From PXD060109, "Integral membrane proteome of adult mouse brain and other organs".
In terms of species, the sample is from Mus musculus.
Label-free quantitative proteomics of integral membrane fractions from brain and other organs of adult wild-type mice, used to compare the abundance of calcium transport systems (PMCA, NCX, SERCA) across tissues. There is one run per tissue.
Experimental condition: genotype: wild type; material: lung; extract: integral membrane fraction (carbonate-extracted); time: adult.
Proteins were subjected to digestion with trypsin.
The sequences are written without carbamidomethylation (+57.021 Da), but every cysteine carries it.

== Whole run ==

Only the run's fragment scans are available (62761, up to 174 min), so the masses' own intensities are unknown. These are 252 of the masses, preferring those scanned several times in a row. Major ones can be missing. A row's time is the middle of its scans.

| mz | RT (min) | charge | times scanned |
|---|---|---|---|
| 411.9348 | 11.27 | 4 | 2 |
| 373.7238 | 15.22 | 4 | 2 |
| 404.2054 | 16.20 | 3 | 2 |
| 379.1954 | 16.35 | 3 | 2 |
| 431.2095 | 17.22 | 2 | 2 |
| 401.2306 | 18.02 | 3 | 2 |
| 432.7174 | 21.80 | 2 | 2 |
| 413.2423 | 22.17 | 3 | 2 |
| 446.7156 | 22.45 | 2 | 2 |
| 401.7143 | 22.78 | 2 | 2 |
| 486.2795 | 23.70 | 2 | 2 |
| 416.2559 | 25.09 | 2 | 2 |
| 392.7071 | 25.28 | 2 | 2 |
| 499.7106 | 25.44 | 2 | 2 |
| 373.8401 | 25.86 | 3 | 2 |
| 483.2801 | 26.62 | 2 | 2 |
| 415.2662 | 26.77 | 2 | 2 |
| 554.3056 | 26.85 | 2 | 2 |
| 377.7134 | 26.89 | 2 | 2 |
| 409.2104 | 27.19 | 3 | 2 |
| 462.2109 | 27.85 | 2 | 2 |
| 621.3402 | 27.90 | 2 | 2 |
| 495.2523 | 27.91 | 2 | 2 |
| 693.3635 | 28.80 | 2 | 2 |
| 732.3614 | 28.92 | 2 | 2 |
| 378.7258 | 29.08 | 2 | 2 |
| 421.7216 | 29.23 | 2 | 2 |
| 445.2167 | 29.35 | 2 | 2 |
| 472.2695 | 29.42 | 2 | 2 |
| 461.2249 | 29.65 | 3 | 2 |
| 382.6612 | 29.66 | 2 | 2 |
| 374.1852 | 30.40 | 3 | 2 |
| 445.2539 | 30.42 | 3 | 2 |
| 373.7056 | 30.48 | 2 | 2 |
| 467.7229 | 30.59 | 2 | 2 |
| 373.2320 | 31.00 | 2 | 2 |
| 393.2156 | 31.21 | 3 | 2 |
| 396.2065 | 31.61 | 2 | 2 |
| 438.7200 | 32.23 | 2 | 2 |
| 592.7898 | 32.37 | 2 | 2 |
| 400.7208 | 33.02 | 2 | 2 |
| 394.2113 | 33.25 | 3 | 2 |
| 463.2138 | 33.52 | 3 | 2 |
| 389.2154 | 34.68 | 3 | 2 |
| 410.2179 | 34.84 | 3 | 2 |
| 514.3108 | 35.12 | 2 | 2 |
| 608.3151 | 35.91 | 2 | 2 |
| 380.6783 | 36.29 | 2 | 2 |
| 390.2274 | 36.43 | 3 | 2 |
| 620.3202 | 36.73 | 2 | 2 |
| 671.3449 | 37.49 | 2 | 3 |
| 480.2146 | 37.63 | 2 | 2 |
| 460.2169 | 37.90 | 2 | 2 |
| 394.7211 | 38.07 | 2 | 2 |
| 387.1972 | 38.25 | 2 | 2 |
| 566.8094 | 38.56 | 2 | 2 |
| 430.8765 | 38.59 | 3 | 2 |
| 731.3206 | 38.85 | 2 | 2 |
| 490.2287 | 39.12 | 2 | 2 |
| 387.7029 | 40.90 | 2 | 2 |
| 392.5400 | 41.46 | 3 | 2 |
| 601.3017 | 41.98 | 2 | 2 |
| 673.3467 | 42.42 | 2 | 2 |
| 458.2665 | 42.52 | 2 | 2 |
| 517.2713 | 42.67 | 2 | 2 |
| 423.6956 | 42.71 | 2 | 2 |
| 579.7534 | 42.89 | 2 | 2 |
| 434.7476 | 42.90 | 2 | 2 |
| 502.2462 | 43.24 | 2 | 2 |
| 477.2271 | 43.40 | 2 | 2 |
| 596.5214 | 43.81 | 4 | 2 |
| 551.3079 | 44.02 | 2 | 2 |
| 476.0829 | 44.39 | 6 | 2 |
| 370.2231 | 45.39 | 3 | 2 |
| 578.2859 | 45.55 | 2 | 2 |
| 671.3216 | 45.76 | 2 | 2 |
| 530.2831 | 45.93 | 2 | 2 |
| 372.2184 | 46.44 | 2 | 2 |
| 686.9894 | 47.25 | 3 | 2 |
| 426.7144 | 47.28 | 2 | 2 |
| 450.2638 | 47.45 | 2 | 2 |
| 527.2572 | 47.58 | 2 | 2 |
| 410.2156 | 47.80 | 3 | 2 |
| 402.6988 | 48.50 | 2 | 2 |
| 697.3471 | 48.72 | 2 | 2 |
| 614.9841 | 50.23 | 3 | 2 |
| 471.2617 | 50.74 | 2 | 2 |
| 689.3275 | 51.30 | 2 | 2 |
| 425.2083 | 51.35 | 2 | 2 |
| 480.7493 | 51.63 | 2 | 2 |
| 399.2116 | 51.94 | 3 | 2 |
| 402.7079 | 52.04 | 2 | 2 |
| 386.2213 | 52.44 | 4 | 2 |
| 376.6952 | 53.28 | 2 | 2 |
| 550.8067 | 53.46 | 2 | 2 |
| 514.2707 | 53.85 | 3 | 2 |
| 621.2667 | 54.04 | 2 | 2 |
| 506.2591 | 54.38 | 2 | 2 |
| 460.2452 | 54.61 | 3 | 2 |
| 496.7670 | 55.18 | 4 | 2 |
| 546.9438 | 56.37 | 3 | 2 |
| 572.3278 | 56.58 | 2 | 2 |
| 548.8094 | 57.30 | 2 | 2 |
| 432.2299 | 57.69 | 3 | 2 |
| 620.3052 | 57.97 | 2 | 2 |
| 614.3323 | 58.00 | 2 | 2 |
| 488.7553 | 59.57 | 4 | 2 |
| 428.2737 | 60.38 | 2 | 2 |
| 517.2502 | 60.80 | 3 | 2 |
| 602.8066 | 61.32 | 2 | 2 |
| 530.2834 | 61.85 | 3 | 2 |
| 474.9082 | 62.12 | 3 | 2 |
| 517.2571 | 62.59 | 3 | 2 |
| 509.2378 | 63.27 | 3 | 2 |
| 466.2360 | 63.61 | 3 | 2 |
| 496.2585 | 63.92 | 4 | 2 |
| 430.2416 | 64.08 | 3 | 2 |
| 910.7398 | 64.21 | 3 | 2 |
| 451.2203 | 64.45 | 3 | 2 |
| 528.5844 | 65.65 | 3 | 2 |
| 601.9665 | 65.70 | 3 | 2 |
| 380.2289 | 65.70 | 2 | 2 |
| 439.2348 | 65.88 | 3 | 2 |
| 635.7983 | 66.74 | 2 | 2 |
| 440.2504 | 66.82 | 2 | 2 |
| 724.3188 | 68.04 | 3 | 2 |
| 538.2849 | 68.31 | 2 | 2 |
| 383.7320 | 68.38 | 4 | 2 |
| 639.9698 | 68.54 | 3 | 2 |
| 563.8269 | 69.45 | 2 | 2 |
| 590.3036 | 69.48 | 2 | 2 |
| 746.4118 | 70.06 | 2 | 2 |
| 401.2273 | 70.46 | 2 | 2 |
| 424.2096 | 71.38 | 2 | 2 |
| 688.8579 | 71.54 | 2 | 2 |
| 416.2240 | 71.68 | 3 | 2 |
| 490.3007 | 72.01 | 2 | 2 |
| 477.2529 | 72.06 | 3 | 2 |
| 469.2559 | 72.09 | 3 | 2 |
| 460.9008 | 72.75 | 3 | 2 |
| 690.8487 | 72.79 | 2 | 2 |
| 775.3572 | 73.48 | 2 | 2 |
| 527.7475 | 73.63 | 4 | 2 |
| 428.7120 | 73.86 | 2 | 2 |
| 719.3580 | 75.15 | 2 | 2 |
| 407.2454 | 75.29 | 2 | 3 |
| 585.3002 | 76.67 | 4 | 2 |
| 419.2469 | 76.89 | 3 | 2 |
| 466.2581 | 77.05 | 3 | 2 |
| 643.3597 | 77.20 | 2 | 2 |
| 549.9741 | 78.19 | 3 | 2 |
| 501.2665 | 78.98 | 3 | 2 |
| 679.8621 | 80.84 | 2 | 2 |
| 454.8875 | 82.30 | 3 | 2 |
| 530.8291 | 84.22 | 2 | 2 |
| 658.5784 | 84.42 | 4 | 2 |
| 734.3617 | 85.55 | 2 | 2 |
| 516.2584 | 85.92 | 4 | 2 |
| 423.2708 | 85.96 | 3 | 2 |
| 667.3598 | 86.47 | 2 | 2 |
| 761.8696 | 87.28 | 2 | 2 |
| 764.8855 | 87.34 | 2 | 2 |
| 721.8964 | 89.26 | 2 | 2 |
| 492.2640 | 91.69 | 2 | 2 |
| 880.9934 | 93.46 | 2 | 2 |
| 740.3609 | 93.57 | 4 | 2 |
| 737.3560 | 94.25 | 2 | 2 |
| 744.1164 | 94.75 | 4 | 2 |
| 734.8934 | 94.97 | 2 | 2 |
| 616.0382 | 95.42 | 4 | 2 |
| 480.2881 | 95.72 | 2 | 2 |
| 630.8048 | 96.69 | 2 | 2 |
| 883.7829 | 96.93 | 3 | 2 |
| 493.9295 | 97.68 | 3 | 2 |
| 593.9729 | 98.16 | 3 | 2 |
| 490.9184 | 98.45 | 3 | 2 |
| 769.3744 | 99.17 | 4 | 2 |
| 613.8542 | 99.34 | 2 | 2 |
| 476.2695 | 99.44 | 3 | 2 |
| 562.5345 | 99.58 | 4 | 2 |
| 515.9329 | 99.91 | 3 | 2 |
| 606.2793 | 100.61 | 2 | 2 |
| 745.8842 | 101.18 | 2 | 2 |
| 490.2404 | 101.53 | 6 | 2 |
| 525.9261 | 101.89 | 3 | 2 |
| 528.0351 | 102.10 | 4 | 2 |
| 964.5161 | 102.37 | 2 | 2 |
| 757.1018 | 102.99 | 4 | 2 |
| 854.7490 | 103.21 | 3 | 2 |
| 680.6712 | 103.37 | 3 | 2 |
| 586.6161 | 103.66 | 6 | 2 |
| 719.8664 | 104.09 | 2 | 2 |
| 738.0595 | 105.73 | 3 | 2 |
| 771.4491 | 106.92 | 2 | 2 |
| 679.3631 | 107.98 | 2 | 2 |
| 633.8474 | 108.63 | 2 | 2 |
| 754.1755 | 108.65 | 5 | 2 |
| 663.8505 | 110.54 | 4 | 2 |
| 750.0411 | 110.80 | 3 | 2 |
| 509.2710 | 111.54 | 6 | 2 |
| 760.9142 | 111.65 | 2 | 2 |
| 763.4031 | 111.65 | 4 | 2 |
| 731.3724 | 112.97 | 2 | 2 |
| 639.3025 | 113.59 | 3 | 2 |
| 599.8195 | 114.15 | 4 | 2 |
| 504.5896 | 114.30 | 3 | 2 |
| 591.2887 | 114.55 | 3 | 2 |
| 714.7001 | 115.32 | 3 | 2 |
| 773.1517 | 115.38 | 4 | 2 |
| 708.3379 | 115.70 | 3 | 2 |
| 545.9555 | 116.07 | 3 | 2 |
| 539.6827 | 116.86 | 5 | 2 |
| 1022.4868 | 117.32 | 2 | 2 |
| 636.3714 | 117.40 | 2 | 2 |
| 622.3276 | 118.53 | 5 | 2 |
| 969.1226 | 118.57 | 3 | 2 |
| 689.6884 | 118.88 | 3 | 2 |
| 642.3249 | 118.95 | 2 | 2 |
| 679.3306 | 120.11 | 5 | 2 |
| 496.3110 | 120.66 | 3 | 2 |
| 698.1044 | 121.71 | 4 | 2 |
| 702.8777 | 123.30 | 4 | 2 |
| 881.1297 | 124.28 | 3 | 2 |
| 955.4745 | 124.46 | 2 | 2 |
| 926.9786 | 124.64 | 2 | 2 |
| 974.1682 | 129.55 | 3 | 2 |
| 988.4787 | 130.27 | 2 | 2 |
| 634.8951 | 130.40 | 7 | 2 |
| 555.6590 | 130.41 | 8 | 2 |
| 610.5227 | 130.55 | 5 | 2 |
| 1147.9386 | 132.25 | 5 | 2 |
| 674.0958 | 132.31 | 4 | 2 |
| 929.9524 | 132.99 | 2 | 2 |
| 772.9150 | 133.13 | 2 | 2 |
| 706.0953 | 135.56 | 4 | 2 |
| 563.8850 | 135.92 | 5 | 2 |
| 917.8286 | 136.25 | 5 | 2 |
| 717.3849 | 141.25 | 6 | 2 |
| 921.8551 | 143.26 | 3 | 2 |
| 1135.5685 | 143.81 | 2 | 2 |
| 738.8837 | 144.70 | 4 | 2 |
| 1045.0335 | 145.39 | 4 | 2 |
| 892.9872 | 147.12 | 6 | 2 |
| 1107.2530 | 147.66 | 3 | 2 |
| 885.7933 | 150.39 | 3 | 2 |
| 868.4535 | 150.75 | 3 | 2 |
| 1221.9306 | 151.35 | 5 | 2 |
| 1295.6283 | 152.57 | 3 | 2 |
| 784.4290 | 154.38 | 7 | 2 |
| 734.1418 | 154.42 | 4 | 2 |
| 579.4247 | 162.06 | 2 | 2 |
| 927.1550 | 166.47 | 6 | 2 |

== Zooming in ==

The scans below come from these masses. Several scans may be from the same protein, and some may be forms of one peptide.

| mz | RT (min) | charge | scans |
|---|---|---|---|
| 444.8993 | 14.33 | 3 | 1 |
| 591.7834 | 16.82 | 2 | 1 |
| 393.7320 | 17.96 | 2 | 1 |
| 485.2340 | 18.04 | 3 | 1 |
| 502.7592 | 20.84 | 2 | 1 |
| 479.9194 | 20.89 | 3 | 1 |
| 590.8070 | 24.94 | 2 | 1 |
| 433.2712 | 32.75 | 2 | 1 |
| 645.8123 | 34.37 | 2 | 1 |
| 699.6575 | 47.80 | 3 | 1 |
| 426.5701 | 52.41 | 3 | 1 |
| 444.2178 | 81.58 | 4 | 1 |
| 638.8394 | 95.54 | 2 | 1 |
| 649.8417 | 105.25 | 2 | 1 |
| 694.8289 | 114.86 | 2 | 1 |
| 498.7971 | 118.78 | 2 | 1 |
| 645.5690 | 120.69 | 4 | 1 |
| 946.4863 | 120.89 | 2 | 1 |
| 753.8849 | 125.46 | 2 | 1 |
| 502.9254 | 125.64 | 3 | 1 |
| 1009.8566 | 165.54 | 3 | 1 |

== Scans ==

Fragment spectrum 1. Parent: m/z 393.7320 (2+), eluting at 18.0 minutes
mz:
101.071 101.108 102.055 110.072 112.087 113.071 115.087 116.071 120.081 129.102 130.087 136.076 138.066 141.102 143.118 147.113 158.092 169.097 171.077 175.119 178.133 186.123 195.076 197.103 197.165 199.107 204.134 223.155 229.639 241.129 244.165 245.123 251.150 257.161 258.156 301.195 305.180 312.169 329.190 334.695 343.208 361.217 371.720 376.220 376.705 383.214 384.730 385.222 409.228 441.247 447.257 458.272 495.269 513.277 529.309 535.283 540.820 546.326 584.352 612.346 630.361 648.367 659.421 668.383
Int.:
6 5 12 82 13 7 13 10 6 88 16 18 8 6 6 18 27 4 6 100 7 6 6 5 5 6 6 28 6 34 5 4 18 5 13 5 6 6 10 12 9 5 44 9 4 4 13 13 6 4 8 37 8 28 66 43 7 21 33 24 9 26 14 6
What it could be:
#1 TRAPSVR (99%)
Source protein: H2-M beta1 (H2-DMb1, Q31094)
Interpreted peaks: 175.119 is y(1); 529.309 is y(5); 458.272 is y(4); 241.129 is b(2)-NH3; 584.352 is a(6); 513.277 is b(5); 158.092 is y(1)-NH3; 612.346 is b(6); 384.730 is precursor-H2O 2+; 112.087 is imm(R-NH3); 258.156 is b(2); 385.222 is precursor-NH3 2+; 334.695 is y(6)-NH3 2+; 329.190 is b(3); 343.208 is y(6) 2+; 495.269 is b(5)-H2O; 312.169 is b(3)-NH3; 668.383 is y(6)-NH3; 229.639 is y(4) 2+; 257.161 is y(2)-NH3; 361.217 is y(3); 301.195 is a(3); 441.247 is y(4)-NH3
Probable second peptide in the scan: KLVAATGK [z=2] - 147.113 is y(1); 204.134 is y(2); 305.180 is y(3); 376.220 is y(4); 447.257 is y(5); 546.326 is y(6)

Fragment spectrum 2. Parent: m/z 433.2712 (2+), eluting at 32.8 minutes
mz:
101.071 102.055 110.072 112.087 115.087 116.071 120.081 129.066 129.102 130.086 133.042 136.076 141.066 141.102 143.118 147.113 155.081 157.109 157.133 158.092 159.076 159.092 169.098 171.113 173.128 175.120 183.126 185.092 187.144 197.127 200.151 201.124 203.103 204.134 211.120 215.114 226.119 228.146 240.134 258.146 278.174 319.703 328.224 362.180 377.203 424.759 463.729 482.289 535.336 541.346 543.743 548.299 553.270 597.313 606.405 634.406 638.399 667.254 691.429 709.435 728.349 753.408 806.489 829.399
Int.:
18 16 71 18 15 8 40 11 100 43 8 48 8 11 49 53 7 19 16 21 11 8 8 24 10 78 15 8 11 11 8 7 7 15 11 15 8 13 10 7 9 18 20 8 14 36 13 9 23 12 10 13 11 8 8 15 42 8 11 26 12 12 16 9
What it could be:
#1 RAPPLVGR (99%)
Source protein: Sideroflexin-2 (Sfxn2, Q925N2)
Interpreted peaks: 175.120 is y(1); 638.399 is y(6); 424.759 is precursor-NH3 2+; 709.435 is y(7); 535.336 is b(5); 158.092 is y(1)-NH3; 157.109 is y(1)-H2O; 319.703 is y(6) 2+; 112.087 is imm(R-NH3); 215.114 is y(2)-NH3; 634.406 is b(6); 228.146 is b(2); 541.346 is y(5); 691.429 is b(7); 211.120 is b(2)-NH3; 200.151 is a(2)

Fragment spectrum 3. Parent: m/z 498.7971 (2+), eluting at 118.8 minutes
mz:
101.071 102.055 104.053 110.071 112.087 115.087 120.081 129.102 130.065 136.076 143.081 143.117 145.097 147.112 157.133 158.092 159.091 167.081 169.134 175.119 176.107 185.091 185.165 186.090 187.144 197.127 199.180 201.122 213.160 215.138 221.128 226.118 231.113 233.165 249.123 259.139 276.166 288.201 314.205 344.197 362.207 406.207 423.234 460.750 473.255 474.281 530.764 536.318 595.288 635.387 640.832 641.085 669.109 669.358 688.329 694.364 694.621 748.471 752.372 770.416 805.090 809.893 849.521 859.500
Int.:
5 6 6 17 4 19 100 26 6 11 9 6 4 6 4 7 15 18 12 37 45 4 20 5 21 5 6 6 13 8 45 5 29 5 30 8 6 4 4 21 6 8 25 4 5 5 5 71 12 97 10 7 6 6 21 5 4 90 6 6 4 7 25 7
What it could be:
#1 FTIVLFTR (99%)
Source protein: GTPase IMAP family member 8 (Gimap8, Q75N62)
Interpreted peaks: 120.081 is imm(F); 635.387 is y(5); 748.471 is y(6); 536.318 is y(4); 221.128 is a(2); 175.119 is y(1); 249.123 is b(2); 231.113 is b(2)-H2O; 423.234 is y(3); 849.521 is y(7); 344.197 is b(3)-H2O; 187.144 is internal-TI-CO; 185.165 is internal-IV-CO; 213.160 is internal-IV; 215.138 is internal-TI; 406.207 is y(3)-NH3; 259.139 is y(2)-NH3; 158.092 is y(1)-NH3; 276.166 is y(2); 362.207 is b(3); 197.127 is internal-TI-H2O; 314.205 is internal-TIV; 112.087 is imm(R-NH3)

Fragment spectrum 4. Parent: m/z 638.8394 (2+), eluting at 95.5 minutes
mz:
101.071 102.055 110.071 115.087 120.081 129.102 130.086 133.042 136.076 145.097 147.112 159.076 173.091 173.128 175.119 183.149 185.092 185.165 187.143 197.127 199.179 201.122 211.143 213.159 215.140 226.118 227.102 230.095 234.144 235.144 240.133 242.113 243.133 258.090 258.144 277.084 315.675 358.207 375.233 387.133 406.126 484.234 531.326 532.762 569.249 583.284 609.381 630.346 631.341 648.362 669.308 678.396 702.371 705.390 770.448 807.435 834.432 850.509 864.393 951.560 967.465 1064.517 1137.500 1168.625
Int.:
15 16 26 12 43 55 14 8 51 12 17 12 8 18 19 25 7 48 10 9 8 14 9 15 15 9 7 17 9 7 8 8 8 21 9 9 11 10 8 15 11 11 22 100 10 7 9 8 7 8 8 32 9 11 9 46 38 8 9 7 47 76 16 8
What it could be:
#1 IVPCEFGVLSR (99%)
Source protein: a variant or close relative of H2-M beta1 (H2-DMb1, Q31094)
Interpreted peaks: 532.762 is y(9) 2+; 1064.517 is y(9); 185.165 is a(2); 967.465 is y(8); 807.435 is y(7); 120.081 is imm(F); 678.396 is y(6); 531.326 is y(5); 258.090 is internal-PC; 175.119 is y(1); 173.128 is internal-LS-CO; 230.095 is internal-PC-CO; 102.055 is imm(E); 213.159 is b(2); 387.133 is internal-PCE; 201.122 is internal-LS; 484.234 is y(8) 2+; 358.207 is y(3)-NH3; 197.127 is internal-VP; 133.042 is imm(C(cam)); 375.233 is y(3)

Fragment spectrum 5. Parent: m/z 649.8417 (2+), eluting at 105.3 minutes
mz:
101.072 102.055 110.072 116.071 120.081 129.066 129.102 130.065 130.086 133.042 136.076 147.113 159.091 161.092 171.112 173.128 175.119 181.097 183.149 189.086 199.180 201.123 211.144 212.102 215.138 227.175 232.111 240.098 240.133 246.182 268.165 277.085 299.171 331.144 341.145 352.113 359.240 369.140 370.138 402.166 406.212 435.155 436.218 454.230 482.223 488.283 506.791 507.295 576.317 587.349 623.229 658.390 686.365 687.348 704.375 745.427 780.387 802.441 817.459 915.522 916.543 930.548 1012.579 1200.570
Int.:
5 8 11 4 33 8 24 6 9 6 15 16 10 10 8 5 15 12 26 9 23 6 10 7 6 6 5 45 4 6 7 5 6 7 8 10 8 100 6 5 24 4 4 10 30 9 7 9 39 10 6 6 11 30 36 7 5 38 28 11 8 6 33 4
What it could be:
#1 (-17.03)-QQELIQGICVK (99%)
Source protein: Sideroflexin-2 (Sfxn2, Q925N2)
Interpreted peaks: 369.140 is b(3); 240.098 is b(2); 576.317 is y(5); 704.375 is y(6); 482.223 is b(4); 687.348 is y(6)-NH3; 817.459 is y(7); 406.212 is y(3); 129.102 is y(1)-H2O; 199.180 is internal-LI-CO; 147.113 is y(1); 454.230 is a(4); 352.113 is b(3)-NH3; 130.086 is y(1)-NH3; 341.145 is a(3); 171.112 is internal-GI; 102.055 is imm(E); 331.144 is internal-GIC; 212.102 is a(2); 227.175 is internal-LI; 299.171 is internal-IQG; 246.182 is y(2); 133.042 is imm(C(cam)); 930.548 is y(8); 780.387 is b(7); 101.072 is imm(Q)

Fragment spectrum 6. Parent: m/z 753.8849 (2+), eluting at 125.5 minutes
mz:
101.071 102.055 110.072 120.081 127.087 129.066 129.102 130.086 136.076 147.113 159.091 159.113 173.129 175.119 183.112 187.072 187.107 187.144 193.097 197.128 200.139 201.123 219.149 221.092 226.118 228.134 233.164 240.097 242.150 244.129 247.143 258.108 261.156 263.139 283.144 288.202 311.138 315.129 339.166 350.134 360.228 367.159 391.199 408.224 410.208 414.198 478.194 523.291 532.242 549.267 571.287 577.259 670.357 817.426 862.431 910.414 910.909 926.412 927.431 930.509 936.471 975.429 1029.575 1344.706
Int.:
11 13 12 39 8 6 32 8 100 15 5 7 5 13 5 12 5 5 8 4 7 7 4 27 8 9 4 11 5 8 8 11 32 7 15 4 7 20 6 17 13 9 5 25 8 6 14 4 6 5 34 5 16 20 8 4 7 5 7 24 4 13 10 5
What it could be:
#1 YGEQVLFVYFNK (99%)
Source protein: Sideroflexin-2 (Sfxn2, Q925N2)
Interpreted peaks: 136.076 is imm(Y); 120.081 is imm(F); 571.287 is y(4); 261.156 is y(2); 129.102 is y(1)-H2O; 221.092 is b(2); 408.224 is y(3); 930.509 is y(7); 817.426 is y(6); 315.129 is internal-GEQ; 350.134 is b(3); 670.357 is y(5); 147.113 is y(1); 283.144 is internal-YF-CO; 478.194 is b(4); 360.228 is internal-VLF; 102.055 is imm(E); 187.072 is internal-GE; 101.071 is imm(Q); 258.108 is internal-EQ; 240.097 is internal-EQ-H2O; 1029.575 is y(8); 228.134 is internal-QV; 410.208 is internal-FVY; 193.097 is a(2); 244.129 is y(2)-NH3; 130.086 is y(1)-NH3; 247.143 is internal-FV; 311.138 is internal-YF; 200.139 is internal-QV-CO; 263.139 is internal-VY; 414.198 is internal-GEQV; 549.267 is a(5); 577.259 is b(5); 391.199 is y(3)-NH3; 523.291 is internal-LFVY; 219.149 is internal-FV-CO; 936.471 is b(8)

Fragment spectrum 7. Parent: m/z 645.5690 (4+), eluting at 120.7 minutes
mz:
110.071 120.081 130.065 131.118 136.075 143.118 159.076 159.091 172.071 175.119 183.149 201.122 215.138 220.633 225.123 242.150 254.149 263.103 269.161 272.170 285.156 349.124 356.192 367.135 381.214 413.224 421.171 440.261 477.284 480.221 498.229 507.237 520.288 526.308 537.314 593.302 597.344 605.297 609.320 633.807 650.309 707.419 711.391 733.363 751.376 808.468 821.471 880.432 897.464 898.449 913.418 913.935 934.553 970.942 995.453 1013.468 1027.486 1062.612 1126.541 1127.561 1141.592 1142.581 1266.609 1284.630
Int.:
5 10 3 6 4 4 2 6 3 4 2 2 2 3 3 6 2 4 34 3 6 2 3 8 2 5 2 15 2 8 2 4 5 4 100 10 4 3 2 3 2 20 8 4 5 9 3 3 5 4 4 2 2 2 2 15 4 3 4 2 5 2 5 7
What it could be:
#1 LQNGLLDCASHTQPFWNALTHR (99%)
Source protein: H2-M beta1 (H2-DMb1, Q31094)
Interpreted peaks: 120.081 is imm(F); 711.391 is y(6); 159.091 is imm(W); 242.150 is b(2); 897.464 is y(7); 110.071 is imm(H); 1141.592 is y(9); 413.224 is y(3); 526.308 is b(5); 175.119 is y(1); 1027.486 is b(18) 2+; 913.418 is y(15) 2+; 597.344 is y(5); 880.432 is y(7)-NH3; 356.192 is b(3); 225.123 is b(2)-NH3; 605.297 is b(11) 2+; 970.942 is y(16) 2+
Probable second peptide in the scan: DNHLLGTFDLTGIPPAPR [z=3] - 272.170 is y(2); 367.135 is b(3); 440.261 is y(4); 480.221 is b(4); 537.314 is y(5); 593.302 is b(5); 707.419 is y(7); 751.376 is b(7); 808.468 is y(8); 1013.468 is b(9)

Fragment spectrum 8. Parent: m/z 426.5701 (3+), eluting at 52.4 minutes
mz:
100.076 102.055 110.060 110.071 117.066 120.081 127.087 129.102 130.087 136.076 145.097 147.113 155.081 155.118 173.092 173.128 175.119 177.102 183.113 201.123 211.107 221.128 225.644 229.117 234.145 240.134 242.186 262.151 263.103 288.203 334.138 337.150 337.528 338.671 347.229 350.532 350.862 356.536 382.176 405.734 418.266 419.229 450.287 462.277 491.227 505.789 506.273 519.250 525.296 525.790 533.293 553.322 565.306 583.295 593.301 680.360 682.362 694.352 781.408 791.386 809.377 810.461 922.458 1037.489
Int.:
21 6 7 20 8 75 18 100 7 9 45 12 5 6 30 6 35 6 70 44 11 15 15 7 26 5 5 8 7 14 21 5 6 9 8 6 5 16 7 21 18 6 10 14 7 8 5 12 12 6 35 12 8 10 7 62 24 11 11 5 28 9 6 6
What it could be:
#1 (-17.03)-QVGSLKEQHLR (99%)
Source protein: Sarcolemmal membrane-associated protein (Slmap, Q3URD3)
Interpreted peaks: 183.113 is a(2); 175.119 is y(1); 682.362 is y(5); 405.734 is y(6) 2+; 110.071 is imm(H); 356.536 is y(9) 3+; 288.203 is y(2); 462.277 is y(7) 2+; 553.322 is y(4); 525.296 is y(9)-H2O 2+; 211.107 is b(2); 810.461 is y(6); 505.789 is y(8) 2+; 525.790 is y(9)-NH3 2+; 102.055 is imm(E); 337.528 is y(8) 3+; 240.134 is a(3); 337.150 is b(4)-H2O
Probable second peptide in the scan: LKDIDEDFKR [z=3] - 242.186 is b(2); 565.306 is y(4); 694.352 is y(5); 809.377 is y(6); 922.458 is y(7); 1037.489 is y(8)

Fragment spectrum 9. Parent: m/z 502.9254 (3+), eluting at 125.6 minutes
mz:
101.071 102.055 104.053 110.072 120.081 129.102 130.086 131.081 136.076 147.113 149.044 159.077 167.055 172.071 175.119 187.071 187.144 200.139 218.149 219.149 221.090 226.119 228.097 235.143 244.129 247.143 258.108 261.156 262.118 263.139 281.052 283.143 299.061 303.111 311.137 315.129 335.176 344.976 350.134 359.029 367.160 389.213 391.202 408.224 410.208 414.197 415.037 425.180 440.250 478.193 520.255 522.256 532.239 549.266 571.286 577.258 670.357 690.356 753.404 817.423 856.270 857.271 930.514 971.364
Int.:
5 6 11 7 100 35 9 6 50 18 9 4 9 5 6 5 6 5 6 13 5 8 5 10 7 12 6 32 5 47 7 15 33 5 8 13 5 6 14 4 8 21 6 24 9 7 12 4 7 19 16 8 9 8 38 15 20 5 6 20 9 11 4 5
Same neutral mass as scan 6, in a different charge state and at about the same time. The peaks in common include that scan's b(5), y(1), y(2), y(3), y(4), y(5), y(6) and y(7).
What it could be:
#1 YGEQVLFVYFNK (99%)
Source protein: Sideroflexin-2 (Sfxn2, Q925N2)
Interpreted peaks: 120.081 is imm(F); 136.076 is imm(Y); 263.139 is internal-VY; 571.286 is y(4); 129.102 is y(1)-H2O; 261.156 is y(2); 408.224 is y(3); 670.357 is y(5); 817.423 is y(6); 478.193 is b(4); 147.113 is y(1); 283.143 is internal-YF-CO; 577.258 is b(5); 350.134 is b(3); 315.129 is internal-GEQ; 219.149 is internal-FV-CO; 247.143 is internal-FV; 235.143 is internal-VY-CO; 410.208 is internal-FVY; 130.086 is y(1)-NH3; 311.137 is internal-YF; 549.266 is a(5); 414.197 is internal-GEQV; 244.129 is y(2)-NH3; 258.108 is internal-EQ; 102.055 is imm(E); 131.081 is y(2) 2+; 391.202 is y(3)-NH3; 187.071 is internal-GE; 221.090 is b(2); 262.118 is internal-FN; 101.071 is imm(Q); 930.514 is y(7); 159.077 is internal-GE-CO; 425.180 is internal-YFN

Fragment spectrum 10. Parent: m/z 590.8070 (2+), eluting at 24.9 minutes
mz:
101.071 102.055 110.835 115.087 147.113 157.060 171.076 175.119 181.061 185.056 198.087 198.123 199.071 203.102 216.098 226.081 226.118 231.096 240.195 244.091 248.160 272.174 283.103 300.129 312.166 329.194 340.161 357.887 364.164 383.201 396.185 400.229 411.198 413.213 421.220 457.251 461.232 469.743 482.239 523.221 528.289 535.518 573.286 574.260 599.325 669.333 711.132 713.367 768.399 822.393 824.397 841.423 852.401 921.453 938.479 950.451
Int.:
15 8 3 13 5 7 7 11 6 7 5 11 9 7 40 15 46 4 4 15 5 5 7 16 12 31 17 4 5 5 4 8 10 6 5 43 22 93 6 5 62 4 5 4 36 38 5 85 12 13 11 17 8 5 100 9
What it could be:
#1 NGQLVPSHSNK (90%)
Source protein: H2-M beta1 (H2-DMb1, Q31094)
Interpreted peaks: 669.333 is y(6); 300.129 is b(3); 101.071 is imm(Q); 768.399 is y(7); 283.103 is b(3)-NH3; 413.213 is b(4); 147.113 is y(1); 396.185 is b(4)-NH3
Probable second peptide in the scan: NEPQNAAGAPGR [z=2] - 175.119 is y(1); 244.091 is b(2); 329.194 is y(3); 400.229 is y(4); 457.251 is y(5); 528.289 is y(6); 599.325 is y(7); 713.367 is y(8); 841.423 is y(9); 938.479 is y(10)

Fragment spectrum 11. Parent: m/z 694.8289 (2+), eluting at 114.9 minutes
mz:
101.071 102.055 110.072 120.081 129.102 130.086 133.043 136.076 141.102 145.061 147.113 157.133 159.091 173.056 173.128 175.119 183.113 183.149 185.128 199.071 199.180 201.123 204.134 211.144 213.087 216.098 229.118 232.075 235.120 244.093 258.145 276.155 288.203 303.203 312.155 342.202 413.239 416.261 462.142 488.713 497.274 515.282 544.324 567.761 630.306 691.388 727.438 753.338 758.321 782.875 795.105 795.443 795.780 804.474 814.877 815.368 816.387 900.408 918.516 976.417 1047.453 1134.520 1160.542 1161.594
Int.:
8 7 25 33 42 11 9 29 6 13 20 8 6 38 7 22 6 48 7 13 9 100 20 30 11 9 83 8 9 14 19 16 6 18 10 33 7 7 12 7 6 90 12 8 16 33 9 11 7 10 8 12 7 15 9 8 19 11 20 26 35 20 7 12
What it could be:
#1 DLLACWDPDVGK (99%)
Source protein: H2-M beta1 (H2-DMb1, Q31094)
Interpreted peaks: 201.123 is a(2); 515.282 is y(5); 229.118 is b(2); 129.102 is y(1)-H2O; 1047.453 is y(9); 342.202 is b(3); 976.417 is y(8); 147.113 is y(1); 204.134 is y(2); 816.387 is y(7); 303.203 is y(3); 630.306 is y(6); 462.142 is internal-CWD; 130.086 is y(1)-NH3; 213.087 is internal-DP; 312.155 is internal-PDV; 133.043 is imm(C(cam)); 232.075 is internal-AC; 157.133 is internal-LA-CO; 413.239 is b(4); 185.128 is internal-LA; 1160.542 is y(10); 488.713 is y(8) 2+; 497.274 is y(5)-H2O; 159.091 is imm(W)
Probable second peptide in the scan: DLDQNLFQQLR [z=2] - 175.119 is y(1); 288.203 is y(2); 416.261 is y(3); 691.388 is y(5); 804.474 is y(6); 918.516 is y(7); 1161.594 is y(9)

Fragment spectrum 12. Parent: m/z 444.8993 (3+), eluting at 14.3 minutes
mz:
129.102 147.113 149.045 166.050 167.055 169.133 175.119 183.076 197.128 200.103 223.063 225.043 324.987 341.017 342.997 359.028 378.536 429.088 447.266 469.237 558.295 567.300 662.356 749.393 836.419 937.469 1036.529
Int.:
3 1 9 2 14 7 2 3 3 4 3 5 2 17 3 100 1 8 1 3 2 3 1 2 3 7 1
What it could be:
#1 AQPVTSSSQSGKR (99%)
Source protein: GTPase IMAP family member 8 (Gimap8, Q75N62)
Interpreted peaks: 937.469 is y(9); 200.103 is b(2); 567.300 is y(11) 2+; 836.419 is y(8); 183.076 is b(2)-NH3; 469.237 is y(9) 2+; 749.393 is y(7); 175.119 is y(1); 558.295 is y(5)-NH3; 1036.529 is y(10); 378.536 is y(11) 3+; 447.266 is y(4); 662.356 is y(6)

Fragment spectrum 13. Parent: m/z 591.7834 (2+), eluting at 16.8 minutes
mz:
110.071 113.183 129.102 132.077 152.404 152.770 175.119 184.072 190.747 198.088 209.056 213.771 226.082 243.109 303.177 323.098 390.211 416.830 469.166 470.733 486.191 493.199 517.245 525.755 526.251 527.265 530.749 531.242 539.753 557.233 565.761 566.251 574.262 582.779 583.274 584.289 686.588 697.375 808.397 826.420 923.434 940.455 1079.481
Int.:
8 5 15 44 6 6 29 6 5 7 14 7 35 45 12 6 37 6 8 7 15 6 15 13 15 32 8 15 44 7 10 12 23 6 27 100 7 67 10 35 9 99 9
What it could be:
#1 NQNELGHSQR (99%)
Source protein: Sideroflexin-2 (Sfxn2, Q925N2)
Interpreted peaks: 584.289 is y(5); 940.455 is y(8); 697.375 is y(6); 243.109 is b(2); 390.211 is y(3); 226.082 is b(2)-NH3; 826.420 is y(7); 527.265 is y(4); 175.119 is y(1); 583.274 is precursor-NH3 2+; 526.251 is y(9)-NH3 2+; 486.191 is b(4); 525.755 is y(9)-H2O 2+; 303.177 is y(2); 808.397 is y(7)-H2O; 923.434 is y(8)-NH3; 469.166 is b(4)-NH3; 110.071 is imm(H); 470.733 is y(8) 2+; 582.779 is precursor-H2O 2+

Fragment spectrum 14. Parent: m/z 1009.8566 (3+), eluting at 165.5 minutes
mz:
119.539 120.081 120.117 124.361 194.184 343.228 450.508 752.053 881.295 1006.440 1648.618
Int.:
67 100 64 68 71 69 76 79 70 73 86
What it could be: no peptide assigned

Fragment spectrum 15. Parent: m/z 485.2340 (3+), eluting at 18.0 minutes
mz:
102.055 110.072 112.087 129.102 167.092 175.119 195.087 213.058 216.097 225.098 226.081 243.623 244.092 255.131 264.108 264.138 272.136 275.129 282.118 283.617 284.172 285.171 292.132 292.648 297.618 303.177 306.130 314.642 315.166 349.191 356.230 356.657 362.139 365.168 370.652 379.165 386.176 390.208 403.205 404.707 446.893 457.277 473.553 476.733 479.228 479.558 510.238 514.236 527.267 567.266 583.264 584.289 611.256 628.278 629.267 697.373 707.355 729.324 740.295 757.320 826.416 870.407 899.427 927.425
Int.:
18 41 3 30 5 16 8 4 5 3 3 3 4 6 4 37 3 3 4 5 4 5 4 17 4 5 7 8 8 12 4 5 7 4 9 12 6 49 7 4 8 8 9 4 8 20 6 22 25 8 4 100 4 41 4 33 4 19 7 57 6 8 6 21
Compared with scan 13, the neutral mass is about 271.13 Da heavier. The peaks in common include scan 13's y(1), y(2), y(3), y(4), y(5), y(6) and y(7). Moved by the same mass: that scan's b(2) to 514.236 (b(4) here), b(4) to 757.320 (b(6) here).
What it could be:
#1 DRNQNELGHSQR (99%)
Source protein: Sideroflexin-2 (Sfxn2, Q925N2)
Interpreted peaks: 584.289 is y(5); 757.320 is b(6); 390.208 is y(3); 628.278 is b(5); 110.072 is imm(H); 264.138 is y(4) 2+; 697.373 is y(6); 527.267 is y(4); 514.236 is b(4); 927.425 is b(8); 479.558 is precursor-NH3 3+; 729.324 is a(6); 102.055 is imm(E); 292.648 is y(5) 2+; 175.119 is y(1); 379.165 is b(6) 2+; 349.191 is y(6) 2+; 370.652 is b(6)-NH3 2+; 479.228 is precursor-H2O 3+; 567.266 is y(5)-NH3; 870.407 is b(7); 195.087 is internal-GH; 446.893 is y(11) 3+; 314.642 is b(5) 2+; 306.130 is b(5)-NH3 2+; 740.295 is b(6)-NH3; 510.238 is y(4)-NH3; 899.427 is a(8); 255.131 is y(4)-H2O 2+; 826.416 is y(7); 386.176 is b(3); 216.097 is internal-SQ; 303.177 is y(2); 167.092 is internal-GH-CO; 264.108 is internal-GHS-H2O; 611.256 is b(5)-NH3; 244.092 is internal-NE; 404.707 is y(7)-H2O 2+; 282.118 is internal-GHS; 583.264 is y(10)-NH3 2+; 225.098 is internal-HS; 226.081 is internal-NE-H2O; 112.087 is imm(R-NH3); 272.136 is b(2)

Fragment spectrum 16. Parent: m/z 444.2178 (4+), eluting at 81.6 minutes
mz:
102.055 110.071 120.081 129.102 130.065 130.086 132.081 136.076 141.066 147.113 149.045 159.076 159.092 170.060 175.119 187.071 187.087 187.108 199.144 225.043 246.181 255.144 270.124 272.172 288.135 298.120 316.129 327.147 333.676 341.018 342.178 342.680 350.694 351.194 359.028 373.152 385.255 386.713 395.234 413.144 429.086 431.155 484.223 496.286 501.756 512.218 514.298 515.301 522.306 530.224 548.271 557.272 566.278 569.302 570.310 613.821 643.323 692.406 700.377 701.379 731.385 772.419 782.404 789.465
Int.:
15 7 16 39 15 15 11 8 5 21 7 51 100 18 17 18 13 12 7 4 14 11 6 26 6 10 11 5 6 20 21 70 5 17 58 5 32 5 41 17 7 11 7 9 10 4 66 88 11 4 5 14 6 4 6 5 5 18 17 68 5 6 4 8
What it could be:
#1 EWDVLETECHSLKK (99%)
Source protein: Sarcolemmal membrane-associated protein (Slmap, Q3URD3)
Interpreted peaks: 159.092 is imm(W); 129.102 is y(1)-H2O; 147.113 is y(1); 413.144 is b(3)-H2O; 130.086 is y(1)-NH3; 102.055 is a(1); 557.272 is y(9)-H2O 2+; 431.155 is b(3); 316.129 is b(2); 298.120 is b(2)-H2O; 501.756 is y(8) 2+; 110.071 is imm(H); 566.278 is y(9) 2+; 772.419 is y(6); 288.135 is a(2); 386.713 is y(6) 2+; 613.821 is y(10)-H2O 2+; 512.218 is b(4)-H2O; 530.224 is b(4)
Probable second peptide in the scan: DAWEIPR [z=2] - 175.119 is y(1); 187.071 is b(2); 272.172 is y(2); 373.152 is b(3); 385.255 is y(3); 514.298 is y(4); 700.377 is y(5)

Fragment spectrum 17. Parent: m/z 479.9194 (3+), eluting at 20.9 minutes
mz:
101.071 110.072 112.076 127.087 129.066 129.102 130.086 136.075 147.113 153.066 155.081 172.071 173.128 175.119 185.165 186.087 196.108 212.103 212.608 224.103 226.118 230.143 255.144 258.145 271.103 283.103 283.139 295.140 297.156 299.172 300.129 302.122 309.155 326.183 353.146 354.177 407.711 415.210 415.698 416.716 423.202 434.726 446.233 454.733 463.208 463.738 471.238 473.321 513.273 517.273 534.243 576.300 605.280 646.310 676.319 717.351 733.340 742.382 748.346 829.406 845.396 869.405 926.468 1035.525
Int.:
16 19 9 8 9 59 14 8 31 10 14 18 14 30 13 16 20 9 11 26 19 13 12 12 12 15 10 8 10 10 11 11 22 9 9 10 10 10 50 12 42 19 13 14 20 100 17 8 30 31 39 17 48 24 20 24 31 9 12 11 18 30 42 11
Relative to scan 10, this peptide measures about 257.14 Da heavier. The peaks in common include scan 10's b(3) and y(1). Moved by the same mass: scan 10's y(6) to 926.468 (y(8) here).
What it could be:
#1 NGQLVPSHSNKEK (99%)
Source protein: H2-M beta1 (H2-DMb1, Q31094)
Interpreted peaks: 463.738 is y(8) 2+; 129.102 is y(1)-H2O; 926.468 is y(8); 147.113 is y(1); 513.273 is y(9) 2+; 110.072 is imm(H); 172.071 is b(2); 101.071 is imm(Q); 283.103 is b(3)-NH3; 454.733 is y(8)-H2O 2+; 130.086 is y(1)-NH3; 258.145 is y(2)-H2O; 829.406 is y(7); 300.129 is b(3); 299.172 is internal-GQL; 415.210 is y(7) 2+; 742.382 is y(6)

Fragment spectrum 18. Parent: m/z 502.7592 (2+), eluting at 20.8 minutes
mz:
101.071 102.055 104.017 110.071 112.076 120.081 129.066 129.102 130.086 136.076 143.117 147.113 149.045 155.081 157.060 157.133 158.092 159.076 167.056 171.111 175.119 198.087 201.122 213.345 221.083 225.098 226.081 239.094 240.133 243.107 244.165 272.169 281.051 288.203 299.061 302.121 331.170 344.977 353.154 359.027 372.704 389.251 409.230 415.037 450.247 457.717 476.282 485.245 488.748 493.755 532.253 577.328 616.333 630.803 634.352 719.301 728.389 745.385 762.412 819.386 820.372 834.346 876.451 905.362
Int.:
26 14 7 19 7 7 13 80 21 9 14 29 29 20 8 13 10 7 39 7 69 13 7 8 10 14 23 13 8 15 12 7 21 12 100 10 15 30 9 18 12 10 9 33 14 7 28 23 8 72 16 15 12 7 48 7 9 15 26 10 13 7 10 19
What it could be:
#1 QNQGTSTLR (99%)
Source protein: GTPase IMAP family member 8 (Gimap8, Q75N62)
Interpreted peaks: 493.755 is precursor-H2O 2+; 175.119 is y(1); 634.352 is y(6); 476.282 is y(4); 101.071 is a(1); 762.412 is y(7); 226.081 is b(2)-NH3; 243.107 is b(2); 745.385 is y(7)-NH3; 577.328 is y(5); 225.098 is b(2)-H2O; 288.203 is y(2); 616.333 is y(6)-H2O; 372.704 is y(7)-H2O 2+; 876.451 is y(8); 389.251 is y(3); 158.092 is y(1)-NH3; 353.154 is b(3)-H2O

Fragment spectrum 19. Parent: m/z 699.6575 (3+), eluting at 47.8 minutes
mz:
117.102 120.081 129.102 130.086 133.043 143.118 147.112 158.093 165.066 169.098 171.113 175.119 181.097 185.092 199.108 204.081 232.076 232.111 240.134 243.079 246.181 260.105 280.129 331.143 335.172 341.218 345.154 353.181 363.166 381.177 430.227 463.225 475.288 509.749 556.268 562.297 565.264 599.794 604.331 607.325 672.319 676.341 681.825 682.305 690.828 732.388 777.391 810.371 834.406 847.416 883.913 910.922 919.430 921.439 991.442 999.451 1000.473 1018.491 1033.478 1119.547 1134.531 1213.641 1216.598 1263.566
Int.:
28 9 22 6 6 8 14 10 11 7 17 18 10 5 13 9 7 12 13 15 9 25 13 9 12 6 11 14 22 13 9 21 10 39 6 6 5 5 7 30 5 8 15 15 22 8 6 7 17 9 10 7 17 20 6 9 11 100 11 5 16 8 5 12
What it could be:
#1 VCAFNNKETGEDQETQVK (99%)
Source protein: GTPase IMAP family member 8 (Gimap8, Q75N62)
Interpreted peaks: 260.105 is b(2); 129.102 is y(1)-H2O; 919.430 is y(16) 2+; 1134.531 is y(10); 147.112 is y(1); 1263.566 is y(11); 232.111 is a(2); 1033.478 is y(9); 475.288 is y(4); 883.913 is y(15) 2+; 847.416 is y(7); 246.181 is y(2); 999.451 is y(17) 2+; 331.143 is b(3); 120.081 is imm(F); 732.388 is y(6); 910.922 is y(16)-NH3 2+; 810.371 is y(14) 2+; 604.331 is y(5); 130.086 is y(1)-NH3; 133.043 is imm(C(cam))

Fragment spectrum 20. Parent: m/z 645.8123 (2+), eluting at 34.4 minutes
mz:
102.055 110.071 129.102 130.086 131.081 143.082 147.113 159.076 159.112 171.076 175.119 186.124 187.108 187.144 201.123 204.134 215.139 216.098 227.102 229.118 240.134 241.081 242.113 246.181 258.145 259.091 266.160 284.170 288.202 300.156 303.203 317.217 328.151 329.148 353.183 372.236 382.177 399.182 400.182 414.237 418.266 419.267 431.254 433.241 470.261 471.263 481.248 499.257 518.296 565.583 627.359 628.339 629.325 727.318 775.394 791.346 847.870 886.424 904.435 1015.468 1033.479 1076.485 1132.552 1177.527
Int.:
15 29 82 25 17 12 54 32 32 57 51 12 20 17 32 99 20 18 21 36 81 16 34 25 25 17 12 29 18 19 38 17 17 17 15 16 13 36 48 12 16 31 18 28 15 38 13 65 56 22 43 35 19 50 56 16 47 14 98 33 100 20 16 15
What it could be:
#1 ASVEEEQSQVGK (99%)
Source protein: GTPase IMAP family member 8 (Gimap8, Q75N62)
Interpreted peaks: 1033.479 is y(9); 204.134 is y(2); 904.435 is y(8); 129.102 is y(1)-H2O; 240.134 is b(3)-H2O; 775.394 is y(7); 518.296 is y(5); 147.113 is y(1); 303.203 is y(3); 229.118 is internal-VE; 628.339 is y(6)-H2O; 1015.468 is y(9)-H2O; 159.076 is b(2); 201.123 is internal-VE-CO; 258.145 is b(3); 130.086 is y(1)-NH3; 187.108 is y(2)-NH3; 629.325 is y(6)-NH3; 216.098 is internal-QS; 131.081 is a(2); 259.091 is internal-EE; 1132.552 is y(10); 241.081 is internal-EE-H2O; 102.055 is imm(E); 886.424 is y(8)-H2O; 186.124 is y(2)-H2O; 414.237 is y(4)-NH3

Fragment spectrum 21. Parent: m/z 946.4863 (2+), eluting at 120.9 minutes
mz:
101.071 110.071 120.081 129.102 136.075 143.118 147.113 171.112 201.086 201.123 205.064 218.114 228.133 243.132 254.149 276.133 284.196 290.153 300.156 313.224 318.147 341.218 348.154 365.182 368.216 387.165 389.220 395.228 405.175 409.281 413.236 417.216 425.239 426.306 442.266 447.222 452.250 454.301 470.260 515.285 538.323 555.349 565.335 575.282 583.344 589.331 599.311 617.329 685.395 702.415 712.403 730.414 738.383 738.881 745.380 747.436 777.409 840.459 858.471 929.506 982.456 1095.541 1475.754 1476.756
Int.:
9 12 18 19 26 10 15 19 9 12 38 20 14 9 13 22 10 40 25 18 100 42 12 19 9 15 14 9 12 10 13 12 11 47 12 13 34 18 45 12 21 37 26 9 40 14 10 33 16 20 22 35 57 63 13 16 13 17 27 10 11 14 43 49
What it could be:
#1 M(+15.99)GLVPPGTQMEQLLYAK (90%)
Source protein: Sideroflexin-2 (Sfxn2, Q925N2)
Interpreted peaks: 318.147 is b(3); 738.881 is y(13) 2+ 13C; 738.383 is y(13) 2+; 1476.756 is y(13) 13C; 1475.754 is y(13); 290.153 is a(3); 205.064 is b(2); 136.075 is imm(Y); 129.102 is y(1)-H2O; 147.113 is y(1); 389.220 is a(4); 254.149 is b(3)-CH4SO; 201.123 is y(2)-NH3; 417.216 is b(4); 101.071 is imm(Q)

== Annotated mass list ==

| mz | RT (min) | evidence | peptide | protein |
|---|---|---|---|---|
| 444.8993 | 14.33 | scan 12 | AQPVTSSSQSGKR | Gimap8 |
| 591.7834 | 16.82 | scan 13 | NQNELGHSQR | Sfxn2 |
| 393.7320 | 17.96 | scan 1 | TRAPSVR | H2-DMb1 |
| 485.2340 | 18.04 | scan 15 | DRNQNELGHSQR | Sfxn2 |
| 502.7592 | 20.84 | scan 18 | QNQGTSTLR | Gimap8 |
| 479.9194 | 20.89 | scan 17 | NGQLVPSHSNKEK | H2-DMb1 |
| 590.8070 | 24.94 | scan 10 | NGQLVPSHSNK | H2-DMb1 |
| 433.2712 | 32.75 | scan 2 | RAPPLVGR | Sfxn2 |
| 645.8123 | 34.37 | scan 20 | ASVEEEQSQVGK | Gimap8 |
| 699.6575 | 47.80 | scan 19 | VCAFNNKETGEDQETQVK | Gimap8 |
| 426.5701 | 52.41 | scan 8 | (-17.03)-QVGSLKEQHLR | Slmap |
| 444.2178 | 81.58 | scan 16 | EWDVLETECHSLKK | Slmap |
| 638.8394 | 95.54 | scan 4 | IVPCEFGVLSR | a variant or close relative of H2-DMb1 |
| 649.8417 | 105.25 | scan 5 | (-17.03)-QQELIQGICVK | Sfxn2 |
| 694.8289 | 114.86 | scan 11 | DLLACWDPDVGK | H2-DMb1 |
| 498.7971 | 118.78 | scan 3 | FTIVLFTR | Gimap8 |
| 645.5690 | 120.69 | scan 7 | LQNGLLDCASHTQPFWNALTHR | H2-DMb1 |
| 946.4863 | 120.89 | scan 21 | M(+15.99)GLVPPGTQMEQLLYAK | Sfxn2 |
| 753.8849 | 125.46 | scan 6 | YGEQVLFVYFNK | Sfxn2 |
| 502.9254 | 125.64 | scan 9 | YGEQVLFVYFNK | Sfxn2 |
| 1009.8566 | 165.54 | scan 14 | unassigned | - |

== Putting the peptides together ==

- Scans 1, 4, 7, 10, 11 and 17: 6 peptides of H2-M beta1 (H2-DMb1, Q31094) or of its close relatives.
- Scans 2, 5, 6, 9, 13, 15 and 21: 6 peptides of Sideroflexin-2 (Sfxn2, Q925N2). These scans cover residues 55-71, 170-177, 197-219 and 309-320 of its 322 residues.
- Scans 3, 12, 18, 19 and 20: 5 peptides of GTPase IMAP family member 8 (Gimap8, Q75N62). These scans cover residues 42-50, 396-403, 440-451, 507-519 and 635-652 of its 688 residues.
- Scans 8 and 16: 2 peptides of Sarcolemmal membrane-associated protein (Slmap, Q3URD3). These scans cover residues 682-695 and 738-748 of its 845 residues.